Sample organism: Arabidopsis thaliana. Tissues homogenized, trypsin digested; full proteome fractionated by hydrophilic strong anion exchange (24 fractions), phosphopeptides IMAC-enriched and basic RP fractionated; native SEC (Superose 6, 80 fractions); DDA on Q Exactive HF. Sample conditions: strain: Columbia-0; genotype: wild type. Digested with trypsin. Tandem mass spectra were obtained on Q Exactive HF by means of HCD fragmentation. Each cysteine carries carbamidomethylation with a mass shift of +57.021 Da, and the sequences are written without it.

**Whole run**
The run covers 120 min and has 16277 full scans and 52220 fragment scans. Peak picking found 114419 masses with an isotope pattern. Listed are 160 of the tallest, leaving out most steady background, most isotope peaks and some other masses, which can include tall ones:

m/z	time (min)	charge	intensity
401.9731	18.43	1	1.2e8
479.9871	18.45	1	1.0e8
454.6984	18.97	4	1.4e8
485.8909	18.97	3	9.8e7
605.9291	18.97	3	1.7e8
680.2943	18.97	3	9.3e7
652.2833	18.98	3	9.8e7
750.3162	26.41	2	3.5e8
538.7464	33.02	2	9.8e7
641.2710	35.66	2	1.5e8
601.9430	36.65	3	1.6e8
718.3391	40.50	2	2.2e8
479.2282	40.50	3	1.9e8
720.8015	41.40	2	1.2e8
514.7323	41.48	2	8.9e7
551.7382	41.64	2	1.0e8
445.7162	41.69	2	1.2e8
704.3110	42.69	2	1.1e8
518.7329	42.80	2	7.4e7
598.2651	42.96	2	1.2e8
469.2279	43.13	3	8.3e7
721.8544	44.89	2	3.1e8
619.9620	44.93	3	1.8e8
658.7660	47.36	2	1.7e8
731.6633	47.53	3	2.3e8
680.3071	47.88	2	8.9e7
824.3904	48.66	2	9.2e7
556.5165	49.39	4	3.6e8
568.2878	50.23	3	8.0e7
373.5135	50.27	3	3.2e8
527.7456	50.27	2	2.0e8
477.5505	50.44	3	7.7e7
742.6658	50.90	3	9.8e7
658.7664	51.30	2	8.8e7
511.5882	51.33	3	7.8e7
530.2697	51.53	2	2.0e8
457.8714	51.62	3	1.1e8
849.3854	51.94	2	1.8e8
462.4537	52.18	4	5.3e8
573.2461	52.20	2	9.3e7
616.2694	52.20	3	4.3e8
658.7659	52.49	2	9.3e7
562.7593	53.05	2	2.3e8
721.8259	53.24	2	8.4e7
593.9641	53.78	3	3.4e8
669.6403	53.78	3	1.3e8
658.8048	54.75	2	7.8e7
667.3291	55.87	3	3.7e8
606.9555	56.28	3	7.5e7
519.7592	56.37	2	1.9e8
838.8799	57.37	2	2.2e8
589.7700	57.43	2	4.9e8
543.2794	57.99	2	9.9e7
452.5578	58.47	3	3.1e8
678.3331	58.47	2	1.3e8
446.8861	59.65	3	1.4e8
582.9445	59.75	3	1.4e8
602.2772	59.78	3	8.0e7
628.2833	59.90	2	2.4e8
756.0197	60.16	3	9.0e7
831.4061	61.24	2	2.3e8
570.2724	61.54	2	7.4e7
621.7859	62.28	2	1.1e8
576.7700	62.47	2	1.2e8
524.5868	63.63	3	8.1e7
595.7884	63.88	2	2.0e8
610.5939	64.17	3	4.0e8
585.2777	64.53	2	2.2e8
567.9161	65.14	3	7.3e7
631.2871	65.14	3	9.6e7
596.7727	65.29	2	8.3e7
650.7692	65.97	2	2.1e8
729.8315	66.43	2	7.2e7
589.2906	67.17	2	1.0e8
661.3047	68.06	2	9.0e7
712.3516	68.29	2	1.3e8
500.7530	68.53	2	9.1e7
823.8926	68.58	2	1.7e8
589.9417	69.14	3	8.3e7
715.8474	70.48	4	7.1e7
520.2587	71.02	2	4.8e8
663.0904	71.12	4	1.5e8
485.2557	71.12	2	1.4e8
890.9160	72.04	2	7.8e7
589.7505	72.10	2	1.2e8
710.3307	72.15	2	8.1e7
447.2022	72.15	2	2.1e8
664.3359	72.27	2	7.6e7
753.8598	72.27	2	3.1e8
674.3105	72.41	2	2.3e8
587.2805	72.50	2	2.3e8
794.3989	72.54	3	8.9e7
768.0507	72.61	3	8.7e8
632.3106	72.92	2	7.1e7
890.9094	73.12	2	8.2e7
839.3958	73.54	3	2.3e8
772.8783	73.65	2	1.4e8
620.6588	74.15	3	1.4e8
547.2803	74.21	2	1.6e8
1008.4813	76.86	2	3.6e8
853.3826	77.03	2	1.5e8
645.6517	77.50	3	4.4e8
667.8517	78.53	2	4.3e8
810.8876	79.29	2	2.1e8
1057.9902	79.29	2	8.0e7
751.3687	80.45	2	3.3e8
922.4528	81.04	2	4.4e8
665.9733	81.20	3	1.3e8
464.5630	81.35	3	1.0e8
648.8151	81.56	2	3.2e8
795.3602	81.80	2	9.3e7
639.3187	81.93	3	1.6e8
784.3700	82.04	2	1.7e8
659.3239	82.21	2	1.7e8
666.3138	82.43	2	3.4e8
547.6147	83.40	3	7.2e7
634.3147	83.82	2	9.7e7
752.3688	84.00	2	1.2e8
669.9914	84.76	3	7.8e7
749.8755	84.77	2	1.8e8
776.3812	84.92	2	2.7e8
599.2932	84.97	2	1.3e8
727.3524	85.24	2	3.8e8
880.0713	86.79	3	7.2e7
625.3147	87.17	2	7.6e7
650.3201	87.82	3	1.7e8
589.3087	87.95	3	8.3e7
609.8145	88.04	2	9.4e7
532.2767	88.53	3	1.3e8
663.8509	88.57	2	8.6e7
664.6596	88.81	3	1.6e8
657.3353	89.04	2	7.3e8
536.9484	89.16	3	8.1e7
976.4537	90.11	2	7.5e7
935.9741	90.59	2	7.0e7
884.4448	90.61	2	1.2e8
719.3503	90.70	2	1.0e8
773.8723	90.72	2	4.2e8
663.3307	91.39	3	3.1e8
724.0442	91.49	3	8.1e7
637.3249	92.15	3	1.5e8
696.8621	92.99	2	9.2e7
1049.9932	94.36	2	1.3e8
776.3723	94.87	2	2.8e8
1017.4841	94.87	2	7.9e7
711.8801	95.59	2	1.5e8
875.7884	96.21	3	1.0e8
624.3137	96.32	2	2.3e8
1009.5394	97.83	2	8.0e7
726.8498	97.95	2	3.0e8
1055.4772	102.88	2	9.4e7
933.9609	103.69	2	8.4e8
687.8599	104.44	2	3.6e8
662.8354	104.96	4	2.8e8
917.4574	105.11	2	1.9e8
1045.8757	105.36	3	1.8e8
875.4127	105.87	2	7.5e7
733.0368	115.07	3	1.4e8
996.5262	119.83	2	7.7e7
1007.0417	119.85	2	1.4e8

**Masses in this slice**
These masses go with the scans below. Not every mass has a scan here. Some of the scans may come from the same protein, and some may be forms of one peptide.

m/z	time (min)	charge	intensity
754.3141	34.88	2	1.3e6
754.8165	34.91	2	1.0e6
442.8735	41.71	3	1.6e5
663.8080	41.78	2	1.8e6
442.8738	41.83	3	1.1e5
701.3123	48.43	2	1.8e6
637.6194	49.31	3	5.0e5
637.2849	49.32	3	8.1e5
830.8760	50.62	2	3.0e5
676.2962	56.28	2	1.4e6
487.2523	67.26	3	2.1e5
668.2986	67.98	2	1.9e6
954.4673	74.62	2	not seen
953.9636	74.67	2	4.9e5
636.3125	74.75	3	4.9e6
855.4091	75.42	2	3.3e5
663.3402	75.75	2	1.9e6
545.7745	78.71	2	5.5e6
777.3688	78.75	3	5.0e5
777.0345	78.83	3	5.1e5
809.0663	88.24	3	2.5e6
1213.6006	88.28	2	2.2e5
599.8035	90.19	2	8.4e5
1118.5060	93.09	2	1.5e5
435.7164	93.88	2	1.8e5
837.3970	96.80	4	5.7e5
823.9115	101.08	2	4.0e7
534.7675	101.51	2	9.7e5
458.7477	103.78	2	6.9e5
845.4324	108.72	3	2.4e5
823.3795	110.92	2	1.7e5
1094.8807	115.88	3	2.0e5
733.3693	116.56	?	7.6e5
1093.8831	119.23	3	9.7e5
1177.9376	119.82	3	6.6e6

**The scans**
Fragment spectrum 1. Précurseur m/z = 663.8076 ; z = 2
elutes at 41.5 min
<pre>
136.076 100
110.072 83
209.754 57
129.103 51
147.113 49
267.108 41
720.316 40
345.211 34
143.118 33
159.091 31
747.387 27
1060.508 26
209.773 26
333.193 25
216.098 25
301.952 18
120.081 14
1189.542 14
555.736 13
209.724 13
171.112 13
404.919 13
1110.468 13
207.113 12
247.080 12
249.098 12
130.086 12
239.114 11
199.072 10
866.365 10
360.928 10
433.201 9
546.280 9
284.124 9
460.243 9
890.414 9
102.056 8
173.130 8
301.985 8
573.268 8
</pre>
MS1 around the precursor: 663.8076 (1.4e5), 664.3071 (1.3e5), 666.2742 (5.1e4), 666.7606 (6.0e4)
Interpreted peaks: 147.113 [y1 +K], 333.193 [y2 +W], 1060.508 [y8], 1189.542 [y9 +E], 267.108 [b2 +HE], 866.365 [b7], 129.103 [y1-H2O], 130.086 [y1-NH3], 573.268 [y4-NH3], 249.098 [b2-H2O], 239.114 [a2], 102.056 [imm. E], 110.072 [imm. H], 159.091 [imm. W]
Proposed peptide: HEDNLQEQWK (confidence 99%)
From: Probable methyltransferase PMT10 (At1g77260, Q94KE1)

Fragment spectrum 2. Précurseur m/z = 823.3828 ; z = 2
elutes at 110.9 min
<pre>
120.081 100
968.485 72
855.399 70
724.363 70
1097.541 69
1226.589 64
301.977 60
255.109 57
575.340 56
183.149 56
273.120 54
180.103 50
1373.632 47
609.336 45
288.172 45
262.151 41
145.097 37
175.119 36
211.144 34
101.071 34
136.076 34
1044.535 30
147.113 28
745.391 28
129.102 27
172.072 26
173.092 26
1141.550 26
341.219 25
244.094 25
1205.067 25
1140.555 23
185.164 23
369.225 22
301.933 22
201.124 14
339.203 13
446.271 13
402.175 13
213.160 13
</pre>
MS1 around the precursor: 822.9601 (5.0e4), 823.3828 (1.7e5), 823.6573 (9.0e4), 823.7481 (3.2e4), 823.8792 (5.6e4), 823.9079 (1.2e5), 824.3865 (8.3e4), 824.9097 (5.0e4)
Interpreted peaks: 175.119 [y1 +R], 262.151 [y2 +S], 446.271 [y4 +AI], 609.336 [y5 +Y], 724.363 [y6 +D], 855.399 [y7 +M], 968.485 [y8 +L], 1097.541 [y9 +E], 1226.589 [y10 +E], 1373.632 [y11 +F], 172.072 [b2 +NG], 273.120 [b3 +T], 255.109 [b3-H2O], 402.175 [b4-H2O], 201.124 [int IS], 120.081 [imm. F], 136.076 [imm. Y]
Proposed peptide: NGTFEELMDYAISR (confidence 99%)
From: Indole-3-acetic acid-amido synthetase GH3.3 (GH3.3, O22190) (or a close relative)

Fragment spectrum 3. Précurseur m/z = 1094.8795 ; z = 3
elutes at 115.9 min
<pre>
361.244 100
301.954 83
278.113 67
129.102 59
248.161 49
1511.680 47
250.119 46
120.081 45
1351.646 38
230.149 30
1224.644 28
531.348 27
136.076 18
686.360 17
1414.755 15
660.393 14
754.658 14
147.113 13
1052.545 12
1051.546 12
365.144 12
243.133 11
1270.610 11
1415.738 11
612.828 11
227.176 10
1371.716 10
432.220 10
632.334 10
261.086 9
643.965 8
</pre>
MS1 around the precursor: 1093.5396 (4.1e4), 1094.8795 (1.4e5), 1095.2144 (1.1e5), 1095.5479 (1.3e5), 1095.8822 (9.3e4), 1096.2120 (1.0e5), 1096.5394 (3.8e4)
Interpreted peaks: 147.113 [y1 +K], 248.161 [y2 +T], 361.244 [y3 +I], 531.348 [y5 +GI], 660.393 [y6 +E], 1051.546 [y9 +NSW(kyn)], 1351.646 [y12 +GQD], 1511.680 [y13 +C], 227.176 [b2 +IL], 1224.644 [b11], 612.828 [b11^2], 1371.716 [b12 +F], 686.360 [b12^2], 129.102 [y1-H2O], 230.149 [y2-H2O], 243.133 [int EL], 250.119 [int SW(kyn)-CO], 278.113 [int SW(kyn)], 120.081 [imm. F], 1052.545 [y9 isotope]
Proposed peptide: ILTKPDQELADFITSVCGQDNSW(kyn)EGIITK (confidence 35%)
From: Indole-3-acetic acid-amido synthetase GH3.3 (GH3.3, O22190), if the peptide is right

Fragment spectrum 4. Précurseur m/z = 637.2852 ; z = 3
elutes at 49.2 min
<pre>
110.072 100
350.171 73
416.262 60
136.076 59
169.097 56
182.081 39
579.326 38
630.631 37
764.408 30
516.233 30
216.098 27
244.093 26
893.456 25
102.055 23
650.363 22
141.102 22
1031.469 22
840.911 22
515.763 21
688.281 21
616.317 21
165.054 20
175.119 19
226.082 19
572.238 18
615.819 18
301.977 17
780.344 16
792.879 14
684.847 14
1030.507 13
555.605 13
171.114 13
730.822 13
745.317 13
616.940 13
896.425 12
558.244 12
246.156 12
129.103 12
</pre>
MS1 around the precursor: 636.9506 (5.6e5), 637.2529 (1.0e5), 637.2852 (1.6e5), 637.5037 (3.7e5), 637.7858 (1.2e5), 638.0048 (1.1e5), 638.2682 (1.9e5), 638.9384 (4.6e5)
Interpreted peaks: 182.081 [y1 +Y], 350.171 [y3 +PA], 688.281 [b5], 780.344 [b13^2], 102.055 [imm. E], 136.076 [imm. Y]
Proposed peptide: RCQENKEEDDLAAPAY with an M+1 precursor (confidence 60%)
From: Glutathione gamma-glutamylcysteinyltransferase 1 (PCS1, Q9S7Z3), if the peptide is right

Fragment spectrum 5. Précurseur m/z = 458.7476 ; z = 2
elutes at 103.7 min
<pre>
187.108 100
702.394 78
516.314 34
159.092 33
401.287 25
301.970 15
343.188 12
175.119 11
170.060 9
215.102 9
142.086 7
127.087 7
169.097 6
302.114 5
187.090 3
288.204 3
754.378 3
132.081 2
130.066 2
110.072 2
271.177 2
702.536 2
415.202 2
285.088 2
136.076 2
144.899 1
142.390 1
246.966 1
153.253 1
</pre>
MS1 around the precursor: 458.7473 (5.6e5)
Interpreted peaks: 175.119 [y1 +R], 288.204 [y2 +L], 401.287 [y3 +L], 516.314 [y4 +D], 702.394 [y5 +W], 215.102 [b2 +DV], 271.177 [y2-NH3], 343.188 [y5-NH3^2], 187.108 [a2], 302.114 [int WD], 159.092 [imm. W]
Proposed peptide: DVWDLLR (confidence 90%)
From: CCHC-type domain-containing protein (Q9LJD1)

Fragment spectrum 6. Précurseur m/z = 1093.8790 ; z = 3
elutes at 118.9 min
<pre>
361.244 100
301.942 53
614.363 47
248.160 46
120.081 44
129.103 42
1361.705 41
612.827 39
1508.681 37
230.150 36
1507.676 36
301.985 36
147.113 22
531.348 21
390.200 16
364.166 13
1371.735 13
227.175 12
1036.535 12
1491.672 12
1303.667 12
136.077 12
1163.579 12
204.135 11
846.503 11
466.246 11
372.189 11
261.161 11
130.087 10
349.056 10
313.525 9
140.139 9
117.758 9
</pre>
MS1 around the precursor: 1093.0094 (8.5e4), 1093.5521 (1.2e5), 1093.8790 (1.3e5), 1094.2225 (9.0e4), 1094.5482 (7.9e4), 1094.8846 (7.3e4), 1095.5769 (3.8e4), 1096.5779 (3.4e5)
Interpreted peaks: 147.113 [y1 +K], 248.160 [y2 +T], 361.244 [y3 +I], 531.348 [y5 +GI], 1507.676 [y13], 227.175 [b2 +IL], 612.827 [b11^2], 129.103 [y1-H2O], 130.087 [y1-NH3], 230.150 [y2-H2O], 261.161 [int FI], 120.081 [imm. F], 1508.681 [y13 isotope]
Proposed peptide: ILTKPDQELADFITSVCGQDNSWEGIITK with an M+1 precursor (confidence 75%) or ILTKPDQELADFITSVCGQDN(deam)SWEGIITK (confidence 10%)
The extra dalton could be deamidation or an isotope peak.
From: Indole-3-acetic acid-amido synthetase GH3.3 (GH3.3, O22190)

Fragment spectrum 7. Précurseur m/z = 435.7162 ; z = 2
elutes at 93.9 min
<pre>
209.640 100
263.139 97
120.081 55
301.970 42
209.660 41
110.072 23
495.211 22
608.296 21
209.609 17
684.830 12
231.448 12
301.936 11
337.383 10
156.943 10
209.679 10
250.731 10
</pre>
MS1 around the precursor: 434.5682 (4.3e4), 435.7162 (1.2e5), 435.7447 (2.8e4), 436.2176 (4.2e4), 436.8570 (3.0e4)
Interpreted peaks: 495.211 [y4], 608.296 [y5 +I], 263.139 [b2 +VY]
Proposed peptide: VYIGCMK (confidence 60%) or VYLGCMK (confidence 30%)
I/L variants: identical fragment masses.
From: hypothetical protein (AT9943_LOCUS375, A0A7G2DUE2) (or a close relative)

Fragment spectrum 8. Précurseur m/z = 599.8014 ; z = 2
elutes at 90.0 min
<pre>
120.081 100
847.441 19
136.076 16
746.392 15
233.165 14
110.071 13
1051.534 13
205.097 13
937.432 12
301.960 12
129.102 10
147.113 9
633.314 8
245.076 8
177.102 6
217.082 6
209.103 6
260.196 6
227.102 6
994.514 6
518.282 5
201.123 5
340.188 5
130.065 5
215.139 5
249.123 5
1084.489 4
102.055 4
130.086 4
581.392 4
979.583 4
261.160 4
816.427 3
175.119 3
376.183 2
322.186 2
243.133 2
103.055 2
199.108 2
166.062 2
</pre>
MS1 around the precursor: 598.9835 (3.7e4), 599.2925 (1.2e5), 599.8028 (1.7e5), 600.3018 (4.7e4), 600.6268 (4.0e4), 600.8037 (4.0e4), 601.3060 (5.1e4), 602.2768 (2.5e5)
Interpreted peaks: 147.113 [y1 +K], 260.196 [y2 +L], 518.282 [y4 +EE], 633.314 [y5 +D], 746.392 [y6 +L], 847.441 [y7 +T], 994.514 [y8 +F], 1051.534 [y9 +G], 205.097 [b2 +FG], 129.102 [y1-H2O], 130.086 [y1-NH3], 177.102 [a2], 215.139 [int TL], 217.082 [int DE-CO], 243.133 [int EL], 245.076 [int DE], 249.123 [int FT], 102.055 [imm. E], 120.081 [imm. F]
Proposed peptide: FGFTLDEELK (confidence 99%)
From: Polynucleotide adenylyltransferase family protein (At1g22660, A0A1P8AU61)

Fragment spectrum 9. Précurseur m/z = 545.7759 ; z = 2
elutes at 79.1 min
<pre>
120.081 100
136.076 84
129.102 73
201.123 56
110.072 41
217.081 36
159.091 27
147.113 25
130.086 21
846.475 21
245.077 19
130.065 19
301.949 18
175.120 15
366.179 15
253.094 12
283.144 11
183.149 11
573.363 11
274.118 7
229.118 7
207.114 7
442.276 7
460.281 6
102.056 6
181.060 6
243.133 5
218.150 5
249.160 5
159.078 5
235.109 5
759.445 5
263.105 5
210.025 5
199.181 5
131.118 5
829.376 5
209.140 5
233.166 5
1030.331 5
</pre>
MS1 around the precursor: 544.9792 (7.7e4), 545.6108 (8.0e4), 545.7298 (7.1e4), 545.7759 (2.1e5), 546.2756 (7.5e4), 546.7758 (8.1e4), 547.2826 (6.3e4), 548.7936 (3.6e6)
Interpreted peaks: 147.113 [y1 +K], 218.150 [y2 +A], 460.281 [y4 +EI], 573.363 [y5 +I], 759.445 [y6 +W], 846.475 [y7 +S], 245.077 [b2 +DE], 129.102 [y1-H2O], 130.086 [y1-NH3], 201.123 [y2-NH3], 217.081 [a2], 102.056 [imm. E], 159.091 [imm. W]
Proposed peptide: DESWIEIAK (confidence 99%)
From: Glutathione gamma-glutamylcysteinyltransferase 1 (PCS1, Q9S7Z3)

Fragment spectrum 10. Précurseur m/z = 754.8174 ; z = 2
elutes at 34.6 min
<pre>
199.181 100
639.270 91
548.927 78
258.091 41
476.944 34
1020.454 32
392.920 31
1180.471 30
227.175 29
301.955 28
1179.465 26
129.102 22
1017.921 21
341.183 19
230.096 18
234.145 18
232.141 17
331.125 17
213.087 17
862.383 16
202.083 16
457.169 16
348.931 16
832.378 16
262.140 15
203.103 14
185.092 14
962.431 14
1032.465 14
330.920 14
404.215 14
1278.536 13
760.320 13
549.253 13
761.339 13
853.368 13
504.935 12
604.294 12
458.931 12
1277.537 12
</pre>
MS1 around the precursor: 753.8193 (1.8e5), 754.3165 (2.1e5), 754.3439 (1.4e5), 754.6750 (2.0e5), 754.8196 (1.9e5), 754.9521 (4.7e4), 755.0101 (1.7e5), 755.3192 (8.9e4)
Interpreted peaks: 262.140 [y2 +DK], 404.215 [y4 +AA], 604.294 [y6 +AE], 862.383 [y8 +EE], 1020.454 [y10 +SA], 1180.471 [y11 +C], 1277.537 [y12 +P], 639.270 [y12^2], 129.102 [y1-H2O], 213.087 [b2-H2O], 203.103 [a2], 1278.536 [y12 isotope]
Proposed peptide: ETPCSAEEAEAADK with an M+1 precursor (confidence 99%)
From: hypothetical protein (AT9943_LOCUS10295, A0A7G2EIX0)

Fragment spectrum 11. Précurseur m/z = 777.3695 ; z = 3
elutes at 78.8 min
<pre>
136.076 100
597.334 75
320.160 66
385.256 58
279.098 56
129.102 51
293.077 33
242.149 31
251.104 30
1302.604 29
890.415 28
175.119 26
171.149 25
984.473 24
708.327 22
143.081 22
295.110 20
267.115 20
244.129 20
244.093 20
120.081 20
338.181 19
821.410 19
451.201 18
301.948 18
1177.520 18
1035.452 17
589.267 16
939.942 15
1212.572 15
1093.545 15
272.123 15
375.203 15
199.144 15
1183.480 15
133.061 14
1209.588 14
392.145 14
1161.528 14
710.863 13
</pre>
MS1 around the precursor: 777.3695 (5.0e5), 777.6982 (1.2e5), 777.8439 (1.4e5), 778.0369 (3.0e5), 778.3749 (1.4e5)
Interpreted peaks: 175.119 [y1 +R], 385.256 [y3 +PI], 597.334 [y5 +PD], 1302.604 [y12], 890.415 [y16^2], 939.942 [y17^2 +V], 320.160 [b3 +GVY], 451.201 [b4 +M], 129.102 [a2], 244.129 [int DK], 267.115 [int YM-CO], 295.110 [int YM], 120.081 [imm. F], 136.076 [imm. Y]
Proposed peptide: GVYMVSFDKPGYGESDPDPIR with an M+1 precursor (confidence 90%)
From: hypothetical protein (AN1_LOCUS6470, A0A5S9WU89)

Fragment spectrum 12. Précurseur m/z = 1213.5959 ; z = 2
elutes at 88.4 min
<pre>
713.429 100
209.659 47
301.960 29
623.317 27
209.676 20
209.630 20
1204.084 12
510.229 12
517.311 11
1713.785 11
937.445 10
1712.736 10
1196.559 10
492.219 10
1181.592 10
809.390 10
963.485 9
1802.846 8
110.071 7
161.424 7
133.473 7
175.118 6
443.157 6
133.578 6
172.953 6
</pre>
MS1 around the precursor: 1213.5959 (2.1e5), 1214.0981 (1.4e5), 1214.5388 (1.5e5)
Interpreted peaks: 175.118 [y1 +R], 517.311 [y4 +TLQ], 713.429 [y6 +PV], 1802.846 [y15], 510.229 [b5], 623.317 [b6 +L], 809.390 [b7 +W], 937.445 [b8 +Q], 1712.736 [b15], 492.219 [b5-H2O], 1204.084 [parent-H2O^2], 110.071 [imm. H]
Proposed peptide: EGSVHLWQGDEDM(ox)LVPVTLQR with an M+1 precursor (confidence 90%)
From: hypothetical protein (AN1_LOCUS6470, A0A5S9WU89)

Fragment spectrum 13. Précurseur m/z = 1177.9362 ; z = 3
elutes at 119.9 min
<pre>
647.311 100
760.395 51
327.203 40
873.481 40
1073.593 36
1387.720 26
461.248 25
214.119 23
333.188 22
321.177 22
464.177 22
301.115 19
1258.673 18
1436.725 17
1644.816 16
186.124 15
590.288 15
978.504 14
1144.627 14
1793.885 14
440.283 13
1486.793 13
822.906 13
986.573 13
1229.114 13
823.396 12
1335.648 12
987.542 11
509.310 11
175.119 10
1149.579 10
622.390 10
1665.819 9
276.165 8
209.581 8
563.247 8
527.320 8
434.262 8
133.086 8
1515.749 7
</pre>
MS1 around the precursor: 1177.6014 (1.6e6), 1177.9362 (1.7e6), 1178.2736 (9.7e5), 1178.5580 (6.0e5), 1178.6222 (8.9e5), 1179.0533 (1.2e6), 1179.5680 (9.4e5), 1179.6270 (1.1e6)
Interpreted peaks: 175.119 [y1 +R], 276.165 [y2 +T], 333.188 [y3 +G], 461.248 [y4 +Q], 590.288 [y5 +E], 647.311 [y6 +G], 760.395 [y7 +L], 873.481 [y8 +L], 986.573 [y9 +L], 1073.593 [y10 +S], 1144.627 [y11 +A], 1258.673 [y12 +N], 1387.720 [y13 +E], 1486.793 [y14 +V], 214.119 [b2 +NV], 327.203 [b3 +L], 440.283 [b4 +L], 527.320 [b5 +S], 1515.749 [b14], 1644.816 [b15 +E], 822.906 [b15^2], 1229.114 [b23^2], 509.310 [b5-H2O], 622.390 [b6-H2O], 186.124 [a2]
Proposed peptide: NVLLSIESDKTDEAELQSAVENASLLLGEQGTR with an M+2 precursor (confidence 98%)
From: Indole-3-acetic acid-amido synthetase GH3.3 (GH3.3, O22190)

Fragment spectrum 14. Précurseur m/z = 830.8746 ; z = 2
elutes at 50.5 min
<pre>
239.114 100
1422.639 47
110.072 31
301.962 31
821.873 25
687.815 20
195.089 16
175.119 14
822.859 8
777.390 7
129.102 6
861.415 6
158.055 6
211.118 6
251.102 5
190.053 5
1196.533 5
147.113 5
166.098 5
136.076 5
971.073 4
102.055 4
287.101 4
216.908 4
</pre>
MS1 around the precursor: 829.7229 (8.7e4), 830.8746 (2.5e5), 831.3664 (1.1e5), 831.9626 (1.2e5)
Interpreted peaks: no assignments
Proposed peptide: no confident match

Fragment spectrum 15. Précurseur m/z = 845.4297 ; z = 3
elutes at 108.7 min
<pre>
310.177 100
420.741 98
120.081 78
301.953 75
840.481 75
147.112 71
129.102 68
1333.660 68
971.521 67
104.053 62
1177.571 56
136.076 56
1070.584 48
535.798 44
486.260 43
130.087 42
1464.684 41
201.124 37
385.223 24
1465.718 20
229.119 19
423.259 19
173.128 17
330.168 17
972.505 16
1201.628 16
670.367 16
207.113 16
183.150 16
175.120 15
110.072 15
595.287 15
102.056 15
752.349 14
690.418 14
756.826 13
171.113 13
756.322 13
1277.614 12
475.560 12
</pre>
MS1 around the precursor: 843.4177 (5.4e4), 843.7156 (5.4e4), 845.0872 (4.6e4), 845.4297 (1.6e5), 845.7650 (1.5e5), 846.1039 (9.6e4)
Interpreted peaks: 147.112 [y1 +K], 310.177 [y2 +Y], 423.259 [y3 +L], 690.418 [y6 +GPL], 1177.571 [y10], 1333.660 [y12 +GV], 1464.684 [y13 +M], 670.367 [b6], 385.223 [b7^2 +V], 840.481 [b8 +A], 420.741 [b8^2], 971.521 [b9 +M], 486.260 [b9^2], 1070.584 [b10 +V], 535.798 [b10^2], 1201.628 [b11 +M], 129.102 [y1-H2O], 130.087 [y1-NH3], 171.113 [int LG], 102.056 [imm. E], 104.053 [imm. M], 136.076 [imm. Y]
Proposed peptide: M(ox)RPLGVVAMVMGVDEENGPLLYK (confidence 98%)
From: Proteasome subunit alpha type-6-A (PAA1, O81146)

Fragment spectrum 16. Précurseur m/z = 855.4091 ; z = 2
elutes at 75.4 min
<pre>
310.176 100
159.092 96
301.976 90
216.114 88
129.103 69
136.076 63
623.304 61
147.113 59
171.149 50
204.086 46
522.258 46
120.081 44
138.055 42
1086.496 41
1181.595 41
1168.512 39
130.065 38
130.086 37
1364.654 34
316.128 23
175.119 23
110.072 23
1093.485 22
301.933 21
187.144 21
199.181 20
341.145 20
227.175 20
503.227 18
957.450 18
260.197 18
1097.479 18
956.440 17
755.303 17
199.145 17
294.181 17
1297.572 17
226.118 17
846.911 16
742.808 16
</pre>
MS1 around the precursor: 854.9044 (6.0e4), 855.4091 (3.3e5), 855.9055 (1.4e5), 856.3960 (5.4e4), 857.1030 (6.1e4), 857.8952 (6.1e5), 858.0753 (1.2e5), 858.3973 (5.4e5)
Interpreted peaks: 147.113 [y1 +K], 1097.479 [y10], 1168.512 [y11 +A], 227.175 [b2 +LL], 129.103 [y1-H2O], 130.086 [y1-NH3], 199.181 [a2], 159.092 [imm. W]
Proposed peptide: LLWEAM(ox)DSIDQSTGK (confidence 90%)
From: Glutathione gamma-glutamylcysteinyltransferase 1 (PCS1, Q9S7Z3)

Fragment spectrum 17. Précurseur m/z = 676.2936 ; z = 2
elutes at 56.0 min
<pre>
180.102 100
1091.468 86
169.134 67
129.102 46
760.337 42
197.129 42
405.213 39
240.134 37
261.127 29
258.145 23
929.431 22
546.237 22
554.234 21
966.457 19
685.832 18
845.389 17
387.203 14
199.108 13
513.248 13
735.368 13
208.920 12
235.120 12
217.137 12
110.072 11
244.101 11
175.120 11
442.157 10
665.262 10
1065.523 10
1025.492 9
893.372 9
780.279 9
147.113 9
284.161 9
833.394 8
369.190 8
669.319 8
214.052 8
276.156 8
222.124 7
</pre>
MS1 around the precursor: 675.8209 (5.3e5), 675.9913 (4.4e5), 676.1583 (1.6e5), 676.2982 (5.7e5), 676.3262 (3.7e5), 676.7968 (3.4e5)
Interpreted peaks: 175.120 [y1 +R], 665.262 [y5], 780.279 [y6 +D], 893.372 [y7 +I], 1091.468 [y9 +PT], 546.237 [y9^2], 261.127 [b2 +LM(ox)], 197.129 [b2-CH4SO], 669.319 [b6-H2O]
Proposed peptide: LM(ox)PTIDEDMDR (confidence 90%)
From: Indole-3-acetic acid-amido synthetase GH3.3 (GH3.3, O22190)

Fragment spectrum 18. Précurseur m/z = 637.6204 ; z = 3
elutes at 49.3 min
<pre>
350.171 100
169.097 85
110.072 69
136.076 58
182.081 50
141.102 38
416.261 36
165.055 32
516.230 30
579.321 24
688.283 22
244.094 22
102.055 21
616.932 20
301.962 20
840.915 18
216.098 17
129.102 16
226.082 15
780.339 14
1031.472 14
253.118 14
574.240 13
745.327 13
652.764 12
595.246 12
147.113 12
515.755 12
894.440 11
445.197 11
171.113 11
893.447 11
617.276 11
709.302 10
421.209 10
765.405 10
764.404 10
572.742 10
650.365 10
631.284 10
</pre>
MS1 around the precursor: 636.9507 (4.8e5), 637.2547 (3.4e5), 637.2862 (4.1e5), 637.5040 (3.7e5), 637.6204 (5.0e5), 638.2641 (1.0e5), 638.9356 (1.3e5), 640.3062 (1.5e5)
Interpreted peaks: 182.081 [y1 +Y], 253.118 [y2 +A], 350.171 [y3 +P], 421.209 [y4 +A], 445.197 [b3 +RCQ], 574.240 [b4 +E], 688.283 [b5 +N], 595.246 [b9^2], 652.764 [b10^2 +D], 709.302 [b11^2 +L], 780.339 [b13^2 +AA], 102.055 [imm. E], 136.076 [imm. Y]
Proposed peptide: RCQENKEEDDLAAPAY with an M+2 precursor (confidence 99%)
From: Glutathione gamma-glutamylcysteinyltransferase 1 (PCS1, Q9S7Z3)

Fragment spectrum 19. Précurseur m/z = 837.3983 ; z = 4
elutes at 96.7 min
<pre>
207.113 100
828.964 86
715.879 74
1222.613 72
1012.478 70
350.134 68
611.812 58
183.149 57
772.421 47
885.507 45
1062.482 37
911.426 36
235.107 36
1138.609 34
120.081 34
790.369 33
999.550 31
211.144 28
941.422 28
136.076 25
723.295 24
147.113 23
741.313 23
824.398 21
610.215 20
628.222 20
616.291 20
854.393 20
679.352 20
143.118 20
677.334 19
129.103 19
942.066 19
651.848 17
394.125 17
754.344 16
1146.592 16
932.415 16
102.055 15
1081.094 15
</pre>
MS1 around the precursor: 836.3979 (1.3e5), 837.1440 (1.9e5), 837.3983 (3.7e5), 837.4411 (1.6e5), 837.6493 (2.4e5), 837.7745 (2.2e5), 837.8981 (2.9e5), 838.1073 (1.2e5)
Interpreted peaks: 147.113 [y1 +K], 677.334 [y6], 824.398 [y7 +F], 911.426 [y8 +S], 1012.478 [y9 +T], 1222.613 [y11 +PI], 611.812 [y11^2], 616.291 [b12^2], 754.344 [b14^2 +FE], 941.422 [b18^2], 1062.482 [b20^2 +IE], 129.103 [y1-H2O], 932.415 [b18-H2O^2], 102.055 [imm. E], 120.081 [imm. F]
Proposed peptide: RGGGAM(ox)DDDKLVFETTDGIEPITSFNDMGIK with an M+1 precursor (confidence 90%)
From: Eukaryotic initiation factor 4A-III homolog (EIF4A3, Q94A52)

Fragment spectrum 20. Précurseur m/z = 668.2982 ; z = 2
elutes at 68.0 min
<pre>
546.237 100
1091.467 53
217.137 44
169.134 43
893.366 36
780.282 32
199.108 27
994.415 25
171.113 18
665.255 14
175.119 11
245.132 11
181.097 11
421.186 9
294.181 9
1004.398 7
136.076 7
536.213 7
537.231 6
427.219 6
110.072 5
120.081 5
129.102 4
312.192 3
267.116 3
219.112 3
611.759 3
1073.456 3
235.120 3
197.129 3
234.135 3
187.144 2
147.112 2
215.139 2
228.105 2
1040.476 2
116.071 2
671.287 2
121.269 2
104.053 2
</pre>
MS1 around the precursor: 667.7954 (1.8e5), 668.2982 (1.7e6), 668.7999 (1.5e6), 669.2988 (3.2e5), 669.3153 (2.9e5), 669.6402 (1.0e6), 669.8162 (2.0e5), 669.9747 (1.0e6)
Against scan 17, the neutral mass is about 15.99 Da lighter. Shared peaks include scan 17's y1, y5, y6, y7, y9 and y9^2. Moved by the same mass: scan 17's b2 to 245.132.
Interpreted peaks: 175.119 [y1 +R], 421.186 [y3 +MD], 536.213 [y4 +D], 665.255 [y5 +E], 780.282 [y6 +D], 893.366 [y7 +I], 994.415 [y8 +T], 1091.467 [y9 +P], 546.237 [y9^2], 611.759 [y10^2 +M], 245.132 [b2 +LM], 1073.456 [y9-H2O], 537.231 [y9-H2O^2], 217.137 [a2], 171.113 [int PT-CO], 181.097 [int PT-H2O], 187.144 [int TI-CO], 197.129 [int TI-H2O], 199.108 [int PT], 215.139 [int TI], 294.181 [int PTI-H2O], 312.192 [int PTI], 427.219 [int PTID], 671.287 [int PTIDED], 104.053 [imm. M]
Proposed peptide: LMPTIDEDMDR (confidence 99%)
From: Indole-3-acetic acid-amido synthetase GH3.3 (GH3.3, O22190)

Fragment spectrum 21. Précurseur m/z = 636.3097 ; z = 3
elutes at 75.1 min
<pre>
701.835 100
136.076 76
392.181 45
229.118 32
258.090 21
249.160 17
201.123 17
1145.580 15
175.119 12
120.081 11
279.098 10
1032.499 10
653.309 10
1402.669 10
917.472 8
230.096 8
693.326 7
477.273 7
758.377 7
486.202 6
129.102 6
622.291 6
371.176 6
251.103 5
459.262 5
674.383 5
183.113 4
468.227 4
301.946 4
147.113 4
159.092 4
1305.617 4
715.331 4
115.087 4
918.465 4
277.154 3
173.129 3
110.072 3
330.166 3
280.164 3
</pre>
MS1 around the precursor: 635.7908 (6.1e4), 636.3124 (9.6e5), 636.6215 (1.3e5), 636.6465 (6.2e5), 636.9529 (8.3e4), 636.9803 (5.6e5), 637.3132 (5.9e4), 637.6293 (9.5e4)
Interpreted peaks: 175.119 [y1 +R], 674.383 [y5], 917.472 [y7 +NE], 1032.499 [y8 +D], 1145.580 [y9 +L], 1305.617 [y10 +C], 653.309 [y10^2], 1402.669 [y11 +P], 701.835 [y11^2], 758.377 [y12^2 +I], 229.118 [b2 +ID], 392.181 [b3 +Y], 693.326 [y11-NH3^2], 201.123 [a2], 230.096 [int PC-CO], 249.160 [int YI-CO], 251.103 [int DY-CO], 258.090 [int PC], 277.154 [int YI], 279.098 [int DY], 371.176 [int IPC], 486.202 [int PCLD], 136.076 [imm. Y]
Proposed peptide: IDYIPCLDNEEEIKR (confidence 99%)
From: Probable methyltransferase PMT10 (At1g77260, Q94KE1)

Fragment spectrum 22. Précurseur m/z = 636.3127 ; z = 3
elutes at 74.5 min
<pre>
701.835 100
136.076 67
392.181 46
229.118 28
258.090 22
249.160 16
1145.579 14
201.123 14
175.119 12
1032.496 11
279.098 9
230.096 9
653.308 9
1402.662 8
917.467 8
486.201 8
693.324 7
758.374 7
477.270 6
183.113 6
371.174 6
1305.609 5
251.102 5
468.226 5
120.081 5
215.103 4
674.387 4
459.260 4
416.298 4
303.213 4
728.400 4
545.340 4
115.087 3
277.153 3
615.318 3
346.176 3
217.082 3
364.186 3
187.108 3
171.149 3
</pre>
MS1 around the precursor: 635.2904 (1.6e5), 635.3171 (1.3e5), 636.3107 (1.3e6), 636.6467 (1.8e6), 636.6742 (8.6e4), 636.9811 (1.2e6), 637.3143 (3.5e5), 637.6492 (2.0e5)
Same precursor as scan 21. The peaks in common include that scan's y7, y8, y9, y10, y10^2, y11, y11^2 and y12^2.
Interpreted peaks: 175.119 [y1 +R], 303.213 [y2 +K], 416.298 [y3 +I], 545.340 [y4 +E], 674.387 [y5 +E], 917.467 [y7 +NE], 1032.496 [y8 +D], 1145.579 [y9 +L], 1305.609 [y10 +C], 653.308 [y10^2], 1402.662 [y11 +P], 701.835 [y11^2], 758.374 [y12^2 +I], 229.118 [b2 +ID], 392.181 [b3 +Y], 693.324 [y11-NH3^2], 201.123 [a2], 364.186 [a3], 230.096 [int PC-CO], 249.160 [int YI-CO], 251.102 [int DY-CO], 258.090 [int PC], 277.153 [int YI], 279.098 [int DY], 371.174 [int IPC], 486.201 [int PCLD], 136.076 [imm. Y]
Proposed peptide: IDYIPCLDNEEEIKR (confidence 99%)
From: Probable methyltransferase PMT10 (At1g77260, Q94KE1)

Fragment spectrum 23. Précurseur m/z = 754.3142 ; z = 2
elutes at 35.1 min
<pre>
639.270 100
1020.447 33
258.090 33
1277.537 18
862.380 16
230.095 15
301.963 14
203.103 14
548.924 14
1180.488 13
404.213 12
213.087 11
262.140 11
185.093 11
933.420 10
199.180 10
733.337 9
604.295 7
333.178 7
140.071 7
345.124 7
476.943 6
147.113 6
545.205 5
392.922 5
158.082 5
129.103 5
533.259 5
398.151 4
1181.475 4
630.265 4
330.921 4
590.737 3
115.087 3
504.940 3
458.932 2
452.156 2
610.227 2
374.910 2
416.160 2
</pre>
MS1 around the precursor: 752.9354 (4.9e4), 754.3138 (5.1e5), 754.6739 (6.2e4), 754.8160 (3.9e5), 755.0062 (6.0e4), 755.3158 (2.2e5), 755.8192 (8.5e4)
Interpreted peaks: 147.113 [y1 +K], 262.140 [y2 +D], 333.178 [y3 +A], 404.213 [y4 +A], 533.259 [y5 +E], 604.295 [y6 +A], 733.337 [y7 +E], 862.380 [y8 +E], 933.420 [y9 +A], 1020.447 [y10 +S], 1180.488 [y11 +C], 590.737 [y11^2], 1277.537 [y12 +P], 639.270 [y12^2], 129.103 [y1-H2O], 630.265 [y12-H2O^2], 213.087 [b2-H2O], 203.103 [a2], 230.095 [int PC-CO], 258.090 [int PC], 345.124 [int PCS], 416.160 [int PCSA], 545.205 [int PCSAE]
Proposed peptide: ETPCSAEEAEAADK (confidence 99%)
From: hypothetical protein (AT9943_LOCUS10295, A0A7G2EIX0)

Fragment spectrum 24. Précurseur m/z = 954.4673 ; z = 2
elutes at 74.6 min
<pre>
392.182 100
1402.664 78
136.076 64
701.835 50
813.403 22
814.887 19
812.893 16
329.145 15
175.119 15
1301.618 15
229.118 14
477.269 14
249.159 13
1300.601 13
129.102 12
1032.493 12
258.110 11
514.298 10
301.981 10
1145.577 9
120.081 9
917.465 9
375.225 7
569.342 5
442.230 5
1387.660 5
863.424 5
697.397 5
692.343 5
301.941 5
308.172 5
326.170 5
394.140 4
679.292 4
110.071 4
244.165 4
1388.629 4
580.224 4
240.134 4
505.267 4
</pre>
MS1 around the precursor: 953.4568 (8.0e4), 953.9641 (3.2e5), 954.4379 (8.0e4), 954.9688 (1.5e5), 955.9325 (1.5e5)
Interpreted peaks: 175.119 [y1 +R], 917.465 [y7], 1032.493 [y8 +D], 1145.577 [y9 +L], 1402.664 [y11 +PC], 701.835 [y11^2], 229.118 [b2 +ID], 392.182 [b3 +Y], 505.267 [b4 +I], 477.269 [a4], 136.076 [imm. Y]
Proposed peptide: IDYIPCLDNEEEIKR with an M+1 precursor (confidence 99%)
From: Probable methyltransferase PMT10 (At1g77260, Q94KE1)

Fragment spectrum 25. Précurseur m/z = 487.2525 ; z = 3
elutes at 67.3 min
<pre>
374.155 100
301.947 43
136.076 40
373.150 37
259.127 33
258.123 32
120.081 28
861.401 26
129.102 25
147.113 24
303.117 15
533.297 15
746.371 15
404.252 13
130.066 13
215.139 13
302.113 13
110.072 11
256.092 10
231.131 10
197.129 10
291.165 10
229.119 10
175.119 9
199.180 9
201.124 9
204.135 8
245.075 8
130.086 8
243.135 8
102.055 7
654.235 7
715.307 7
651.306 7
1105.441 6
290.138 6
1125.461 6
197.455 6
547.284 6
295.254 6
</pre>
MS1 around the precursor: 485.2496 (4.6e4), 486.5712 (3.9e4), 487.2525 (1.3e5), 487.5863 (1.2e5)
Interpreted peaks: 147.113 [y1 +K], 204.135 [y2 +G], 291.165 [y3 +S], 404.252 [y4 +L], 533.297 [y5 +E], 229.119 [b2 +LD], 651.306 [b6], 129.102 [y1-H2O], 130.086 [y1-NH3], 201.124 [a2], 102.055 [imm. E], 110.072 [imm. H], 136.076 [imm. Y]
Proposed peptide: LDHVEGYLELSGK (confidence 99%)
From: hypothetical protein (AT9943_LOCUS375, A0A7G2DUE2) (or a close relative)

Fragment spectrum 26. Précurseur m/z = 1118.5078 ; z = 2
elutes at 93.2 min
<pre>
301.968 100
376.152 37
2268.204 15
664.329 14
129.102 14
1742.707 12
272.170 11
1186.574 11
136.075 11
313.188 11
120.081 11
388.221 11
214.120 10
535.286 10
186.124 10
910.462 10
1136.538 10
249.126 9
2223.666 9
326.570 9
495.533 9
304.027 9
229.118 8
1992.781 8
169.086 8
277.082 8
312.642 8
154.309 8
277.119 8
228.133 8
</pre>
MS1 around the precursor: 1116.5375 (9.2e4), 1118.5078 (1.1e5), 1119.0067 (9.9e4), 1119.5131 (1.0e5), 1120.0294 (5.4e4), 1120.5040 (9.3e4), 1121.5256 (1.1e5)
Interpreted peaks: 388.221 [y4], 535.286 [y5 +F], 664.329 [y6 +E], 910.462 [y8 +FV], 1186.574 [y10 +EF], 229.118 [b2 +VE], 376.152 [b3 +M(ox)], 129.102 [y1-H2O], 120.081 [imm. F]
Proposed peptide: VEM(ox)INDGM(ox)QEFFVEFSGPK (confidence 90%)
From: Ubiquitin-conjugating enzyme E2 5 (UBC5, P42749)

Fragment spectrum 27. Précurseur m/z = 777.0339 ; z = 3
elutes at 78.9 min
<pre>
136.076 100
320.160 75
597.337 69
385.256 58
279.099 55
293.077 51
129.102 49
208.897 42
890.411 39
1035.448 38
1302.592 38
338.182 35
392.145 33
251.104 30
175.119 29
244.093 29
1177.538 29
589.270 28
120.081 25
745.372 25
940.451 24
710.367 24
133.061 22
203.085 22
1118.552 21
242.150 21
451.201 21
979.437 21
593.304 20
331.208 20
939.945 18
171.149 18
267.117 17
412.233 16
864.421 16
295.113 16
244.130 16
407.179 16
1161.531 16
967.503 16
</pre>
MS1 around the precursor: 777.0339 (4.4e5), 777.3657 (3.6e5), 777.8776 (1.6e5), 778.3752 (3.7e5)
Interpreted peaks: 175.119 [y1 +R], 385.256 [y3 +PI], 597.337 [y5 +PD], 1302.592 [y12], 890.411 [y16^2], 939.945 [y17^2 +V], 320.160 [b3 +GVY], 451.201 [b4 +M], 129.102 [a2], 244.130 [int DK], 267.117 [int YM-CO], 295.113 [int YM], 120.081 [imm. F], 136.076 [imm. Y], 940.451 [y17^2 isotope]
Proposed peptide: GVYMVSFDKPGYGESDPDPIR (confidence 90%)
From: hypothetical protein (AN1_LOCUS6470, A0A5S9WU89)

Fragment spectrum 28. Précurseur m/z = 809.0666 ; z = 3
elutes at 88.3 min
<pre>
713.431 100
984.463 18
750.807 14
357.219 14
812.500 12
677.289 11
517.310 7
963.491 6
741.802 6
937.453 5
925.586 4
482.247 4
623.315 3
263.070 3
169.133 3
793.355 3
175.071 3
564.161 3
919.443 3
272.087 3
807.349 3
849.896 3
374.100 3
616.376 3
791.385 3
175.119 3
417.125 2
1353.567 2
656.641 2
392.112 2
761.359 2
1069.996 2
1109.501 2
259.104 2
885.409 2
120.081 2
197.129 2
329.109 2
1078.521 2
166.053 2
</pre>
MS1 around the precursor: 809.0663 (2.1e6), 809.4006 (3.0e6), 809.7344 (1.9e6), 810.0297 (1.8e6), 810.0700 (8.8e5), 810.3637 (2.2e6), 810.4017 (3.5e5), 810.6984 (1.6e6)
Interpreted peaks: 175.119 [y1 +R], 517.310 [y4 +TLQ], 616.376 [y5 +V], 713.431 [y6 +P], 357.219 [y6^2], 812.500 [y7 +V], 925.586 [y8 +L], 623.315 [b6], 937.453 [b8 +WQ], 1109.501 [b10 +GD], 1353.567 [b12 +ED], 677.289 [b12^2], 750.807 [b13^2 +M(ox)], 807.349 [b14^2 +L], 791.385 [b7-H2O], 919.443 [b8-H2O], 741.802 [b13-H2O^2], 169.133 [int VP-CO], 197.129 [int VP], 263.070 [int DM(ox)], 374.100 [int EDM(ox)-H2O], 392.112 [int EDM(ox)], 417.125 [int GDED]
Proposed peptide: EGSVHLWQGDEDM(ox)LVPVTLQR (confidence 99%)
From: hypothetical protein (AN1_LOCUS6470, A0A5S9WU89)

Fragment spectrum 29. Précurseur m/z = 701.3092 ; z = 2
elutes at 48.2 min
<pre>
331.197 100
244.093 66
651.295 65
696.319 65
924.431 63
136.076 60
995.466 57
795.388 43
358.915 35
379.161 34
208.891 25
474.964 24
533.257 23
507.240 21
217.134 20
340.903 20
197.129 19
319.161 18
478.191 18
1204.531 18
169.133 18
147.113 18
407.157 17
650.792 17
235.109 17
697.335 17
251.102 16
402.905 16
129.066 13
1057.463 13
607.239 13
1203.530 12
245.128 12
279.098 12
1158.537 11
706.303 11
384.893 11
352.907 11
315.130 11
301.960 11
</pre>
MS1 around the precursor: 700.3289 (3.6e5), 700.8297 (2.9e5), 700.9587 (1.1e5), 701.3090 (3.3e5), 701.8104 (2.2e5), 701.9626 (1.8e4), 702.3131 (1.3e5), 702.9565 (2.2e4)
Interpreted peaks: 147.113 [y1 +K], 331.197 [y3 +PS], 533.257 [y5 +SD], 696.319 [y6 +Y], 795.388 [y7 +V], 924.431 [y8 +E], 995.466 [y9 +A], 1158.537 [y10 +Y], 129.066 [b2 +AG], 244.093 [b3 +D], 407.157 [b4 +Y], 478.191 [b5 +A], 607.239 [b6 +E], 706.303 [b7 +V], 379.161 [a4], 235.109 [int YA], 251.102 [int YS], 279.098 [int DY], 136.076 [imm. Y]
Proposed peptide: AGDYAEVYSDPSK (confidence 99%)
From: UDP-arabinose 4-epimerase 1 (MUR4, Q9SA77)

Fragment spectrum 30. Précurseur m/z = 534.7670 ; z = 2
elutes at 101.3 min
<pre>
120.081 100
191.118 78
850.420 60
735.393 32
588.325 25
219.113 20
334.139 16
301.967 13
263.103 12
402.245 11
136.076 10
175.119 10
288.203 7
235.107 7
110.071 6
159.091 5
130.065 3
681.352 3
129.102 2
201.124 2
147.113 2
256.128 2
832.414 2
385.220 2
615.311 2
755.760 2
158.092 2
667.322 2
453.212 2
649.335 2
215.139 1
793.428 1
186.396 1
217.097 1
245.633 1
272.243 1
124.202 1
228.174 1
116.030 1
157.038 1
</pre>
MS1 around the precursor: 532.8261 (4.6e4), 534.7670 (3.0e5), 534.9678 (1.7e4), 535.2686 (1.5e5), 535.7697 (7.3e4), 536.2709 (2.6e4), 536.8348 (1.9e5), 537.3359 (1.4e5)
Interpreted peaks: 175.119 [y1 +R], 288.203 [y2 +L], 402.245 [y3 +N], 588.325 [y4 +W], 735.393 [y5 +F], 850.420 [y6 +D], 219.113 [b2 +AF], 334.139 [b3 +D], 158.092 [y1-NH3], 385.220 [y3-NH3], 832.414 [y6-H2O], 191.118 [a2], 235.107 [int FD-CO], 263.103 [int FD], 120.081 [imm. F], 159.091 [imm. W]
Proposed peptide: AFDFWNLR (confidence 99%)
From: Auxin-induced in root cultures protein 12 (AIR12, Q94BT2)

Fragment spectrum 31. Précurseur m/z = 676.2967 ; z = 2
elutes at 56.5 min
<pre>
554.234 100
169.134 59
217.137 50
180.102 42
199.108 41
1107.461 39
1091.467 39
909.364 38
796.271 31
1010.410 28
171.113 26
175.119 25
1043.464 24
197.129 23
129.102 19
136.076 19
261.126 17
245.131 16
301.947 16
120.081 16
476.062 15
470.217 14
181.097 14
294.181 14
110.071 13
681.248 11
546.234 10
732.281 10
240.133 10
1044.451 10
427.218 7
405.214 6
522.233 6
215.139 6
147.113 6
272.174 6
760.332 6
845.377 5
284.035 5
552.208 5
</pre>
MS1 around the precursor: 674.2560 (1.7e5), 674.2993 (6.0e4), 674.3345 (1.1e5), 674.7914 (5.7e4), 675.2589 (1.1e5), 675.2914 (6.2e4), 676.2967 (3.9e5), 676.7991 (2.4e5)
Compared with scan 20, this peptide measures about 16.00 Da heavier. Shared peaks include that scan's b2 and y1. Shifted by that mass: scan 20's y4 to 552.208, y5 to 681.248, y6 to 796.271, y7 to 909.364, y8 to 1010.410.
Interpreted peaks: 175.119 [y1 +R], 552.208 [y4 +DM(ox)D], 681.248 [y5 +E], 796.271 [y6 +D], 909.364 [y7 +I], 1010.410 [y8 +T], 1107.461 [y9 +P], 554.234 [y9^2], 245.131 [b2 +LM], 732.281 [y6-CH4SO], 1043.464 [y9-CH4SO], 522.233 [y9-CH4SO^2], 217.137 [a2], 171.113 [int PT-CO], 181.097 [int PT-H2O], 197.129 [int TI-H2O], 199.108 [int PT], 215.139 [int TI], 427.218 [int PTID]
Proposed peptide: LMPTIDEDM(ox)DR (confidence 99%)
From: Indole-3-acetic acid-amido synthetase GH3.3 (GH3.3, O22190)

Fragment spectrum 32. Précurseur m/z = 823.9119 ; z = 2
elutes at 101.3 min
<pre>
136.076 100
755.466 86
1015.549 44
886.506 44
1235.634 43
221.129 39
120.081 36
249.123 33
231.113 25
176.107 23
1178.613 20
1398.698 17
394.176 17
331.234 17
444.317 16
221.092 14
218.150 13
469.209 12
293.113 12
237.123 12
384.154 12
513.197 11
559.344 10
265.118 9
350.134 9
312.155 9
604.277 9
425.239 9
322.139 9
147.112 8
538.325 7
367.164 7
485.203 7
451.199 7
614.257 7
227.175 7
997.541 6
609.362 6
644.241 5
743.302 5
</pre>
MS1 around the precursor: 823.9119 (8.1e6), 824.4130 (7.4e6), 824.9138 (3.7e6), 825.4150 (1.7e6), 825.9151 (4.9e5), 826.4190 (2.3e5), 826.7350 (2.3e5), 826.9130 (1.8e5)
Interpreted peaks: 147.112 [y1 +K], 218.150 [y2 +A], 331.234 [y3 +L], 444.317 [y4 +I], 559.344 [y5 +D], 755.466 [y7 +PV], 886.506 [y8 +M], 1015.549 [y9 +E], 1178.613 [y10 +Y], 1235.634 [y11 +G], 1398.698 [y12 +Y], 249.123 [b2 +FT], 469.209 [b4 +YG], 997.541 [y9-H2O], 231.113 [b2-H2O], 394.176 [b3-H2O], 451.199 [b4-H2O], 614.257 [b5-H2O], 743.302 [b6-H2O], 221.129 [a2], 221.092 [int YG], 227.175 [int IL], 237.123 [int TY-CO], 265.118 [int TY], 293.113 [int YE], 312.155 [int PVD], 322.139 [int TYG], 350.134 [int GYE], 384.154 [int YGY], 425.239 [int PVDI], 485.203 [int TYGY], 513.197 [int YGYE], 538.325 [int PVDIL], 609.362 [int PVDILA], 120.081 [imm. F], 136.076 [imm. Y]
Proposed peptide: FTYGYEMPVDILAK (confidence 99%)
From: Proteasome subunit alpha type-6-A (PAA1, O81146)

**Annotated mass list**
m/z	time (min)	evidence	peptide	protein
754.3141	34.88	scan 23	ETPCSAEEAEAADK	hypothetical protein (A0A7G2EIX0)
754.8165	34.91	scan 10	ETPCSAEEAEAADK with an M+1 precursor	hypothetical protein (A0A7G2EIX0)
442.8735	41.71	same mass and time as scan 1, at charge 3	HEDNLQEQWK	At1g77260
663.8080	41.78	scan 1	HEDNLQEQWK	At1g77260
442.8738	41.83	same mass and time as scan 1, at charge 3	HEDNLQEQWK	At1g77260
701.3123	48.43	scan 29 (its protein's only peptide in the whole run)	AGDYAEVYSDPSK	MUR4 (rests on one peptide)
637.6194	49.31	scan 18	RCQENKEEDDLAAPAY with an M+2 precursor	PCS1
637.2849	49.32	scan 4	RCQENKEEDDLAAPAY with an M+1 precursor (uncertain)	PCS1, if the peptide is right
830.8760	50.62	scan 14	unknown	-
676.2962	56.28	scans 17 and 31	LMPTIDEDM(ox)DR	GH3.3
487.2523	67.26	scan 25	LDHVEGYLELSGK	hypothetical protein (A0A7G2DUE2) (or a close relative)
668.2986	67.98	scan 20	LMPTIDEDMDR	GH3.3
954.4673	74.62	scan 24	IDYIPCLDNEEEIKR with an M+1 precursor	At1g77260
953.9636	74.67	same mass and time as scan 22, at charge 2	IDYIPCLDNEEEIKR	At1g77260
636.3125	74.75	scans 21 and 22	IDYIPCLDNEEEIKR	At1g77260
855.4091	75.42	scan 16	LLWEAM(ox)DSIDQSTGK	PCS1
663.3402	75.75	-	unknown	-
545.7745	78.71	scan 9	DESWIEIAK	PCS1
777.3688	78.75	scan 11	GVYMVSFDKPGYGESDPDPIR with an M+1 precursor	hypothetical protein (A0A5S9WU89)
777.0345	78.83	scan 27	GVYMVSFDKPGYGESDPDPIR	hypothetical protein (A0A5S9WU89)
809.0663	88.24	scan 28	EGSVHLWQGDEDM(ox)LVPVTLQR	hypothetical protein (A0A5S9WU89)
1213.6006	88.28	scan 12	EGSVHLWQGDEDM(ox)LVPVTLQR with an M+1 precursor	hypothetical protein (A0A5S9WU89)
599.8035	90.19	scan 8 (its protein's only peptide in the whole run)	FGFTLDEELK	Polynucleotide adenylyltransferase family protein (A0A1P8AU61) (rests on one peptide)
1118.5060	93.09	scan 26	VEM(ox)INDGM(ox)QEFFVEFSGPK	UBC5
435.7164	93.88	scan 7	VYIGCMK (I or L uncertain)	hypothetical protein (A0A7G2DUE2) (or a close relative)
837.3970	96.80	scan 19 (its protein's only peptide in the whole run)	RGGGAM(ox)DDDKLVFETTDGIEPITSFNDMGIK with an M+1 precursor	EIF4A3 (rests on one peptide)
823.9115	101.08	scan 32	FTYGYEMPVDILAK	PAA1
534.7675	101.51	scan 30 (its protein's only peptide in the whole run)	AFDFWNLR	AIR12 (rests on one peptide)
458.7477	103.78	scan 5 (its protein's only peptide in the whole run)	DVWDLLR	CCHC-type domain-containing protein (Q9LJD1) (rests on one peptide)
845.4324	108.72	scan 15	M(ox)RPLGVVAMVMGVDEENGPLLYK	PAA1
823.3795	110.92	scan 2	NGTFEELMDYAISR	GH3.3 (or a close relative)
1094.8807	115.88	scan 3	ILTKPDQELADFITSVCGQDNSW(kyn)EGIITK (only a guess)	GH3.3, if the peptide is right
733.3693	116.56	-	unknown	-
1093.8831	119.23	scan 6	ILTKPDQELADFITSVCGQDNSWEGIITK with an M+1 precursor (uncertain)	GH3.3
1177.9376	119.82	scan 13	NVLLSIESDKTDEAELQSAVENASLLLGEQGTR with an M+2 precursor	GH3.3

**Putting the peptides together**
- Scans 1, 21, 22 and 24: 2 peptides of Probable methyltransferase PMT10 (At1g77260, Q94KE1). These scans cover residues 151-165 and 374-383 of its 655 residues.
- Scans 2, 6, 13, 17, 20 and 31: 4 peptides of Indole-3-acetic acid-amido synthetase GH3.3 (GH3.3, O22190). These scans cover residues 117-127, 273-301, 434-466 and 538-551 of its 595 residues. 1 of the peptides could also come from a close relative. Scan 3 may belong here too.
- Scans 7 and 25: 2 peptides of hypothetical protein (AT9943_LOCUS375, A0A7G2DUE2). These scans cover residues 211-223 and 267-273 of its 942 residues. Each could also come from a close relative.
- Scans 9, 16 and 18: 3 peptides of Glutathione gamma-glutamylcysteinyltransferase 1 (PCS1, Q9S7Z3). These scans cover residues 195-209, 233-241 and 470-485 of its 485 residues. Scan 4 may belong here too.
- Scans 11, 12, 27 and 28: 2 peptides of hypothetical protein (AN1_LOCUS6470, A0A5S9WU89). These scans cover residues 97-117 and 288-308 of its 346 residues.
- Scans 15 and 32: 2 peptides of Proteasome subunit alpha type-6-A (PAA1, O81146). These scans cover residues 103-116 and 131-153 of its 246 residues.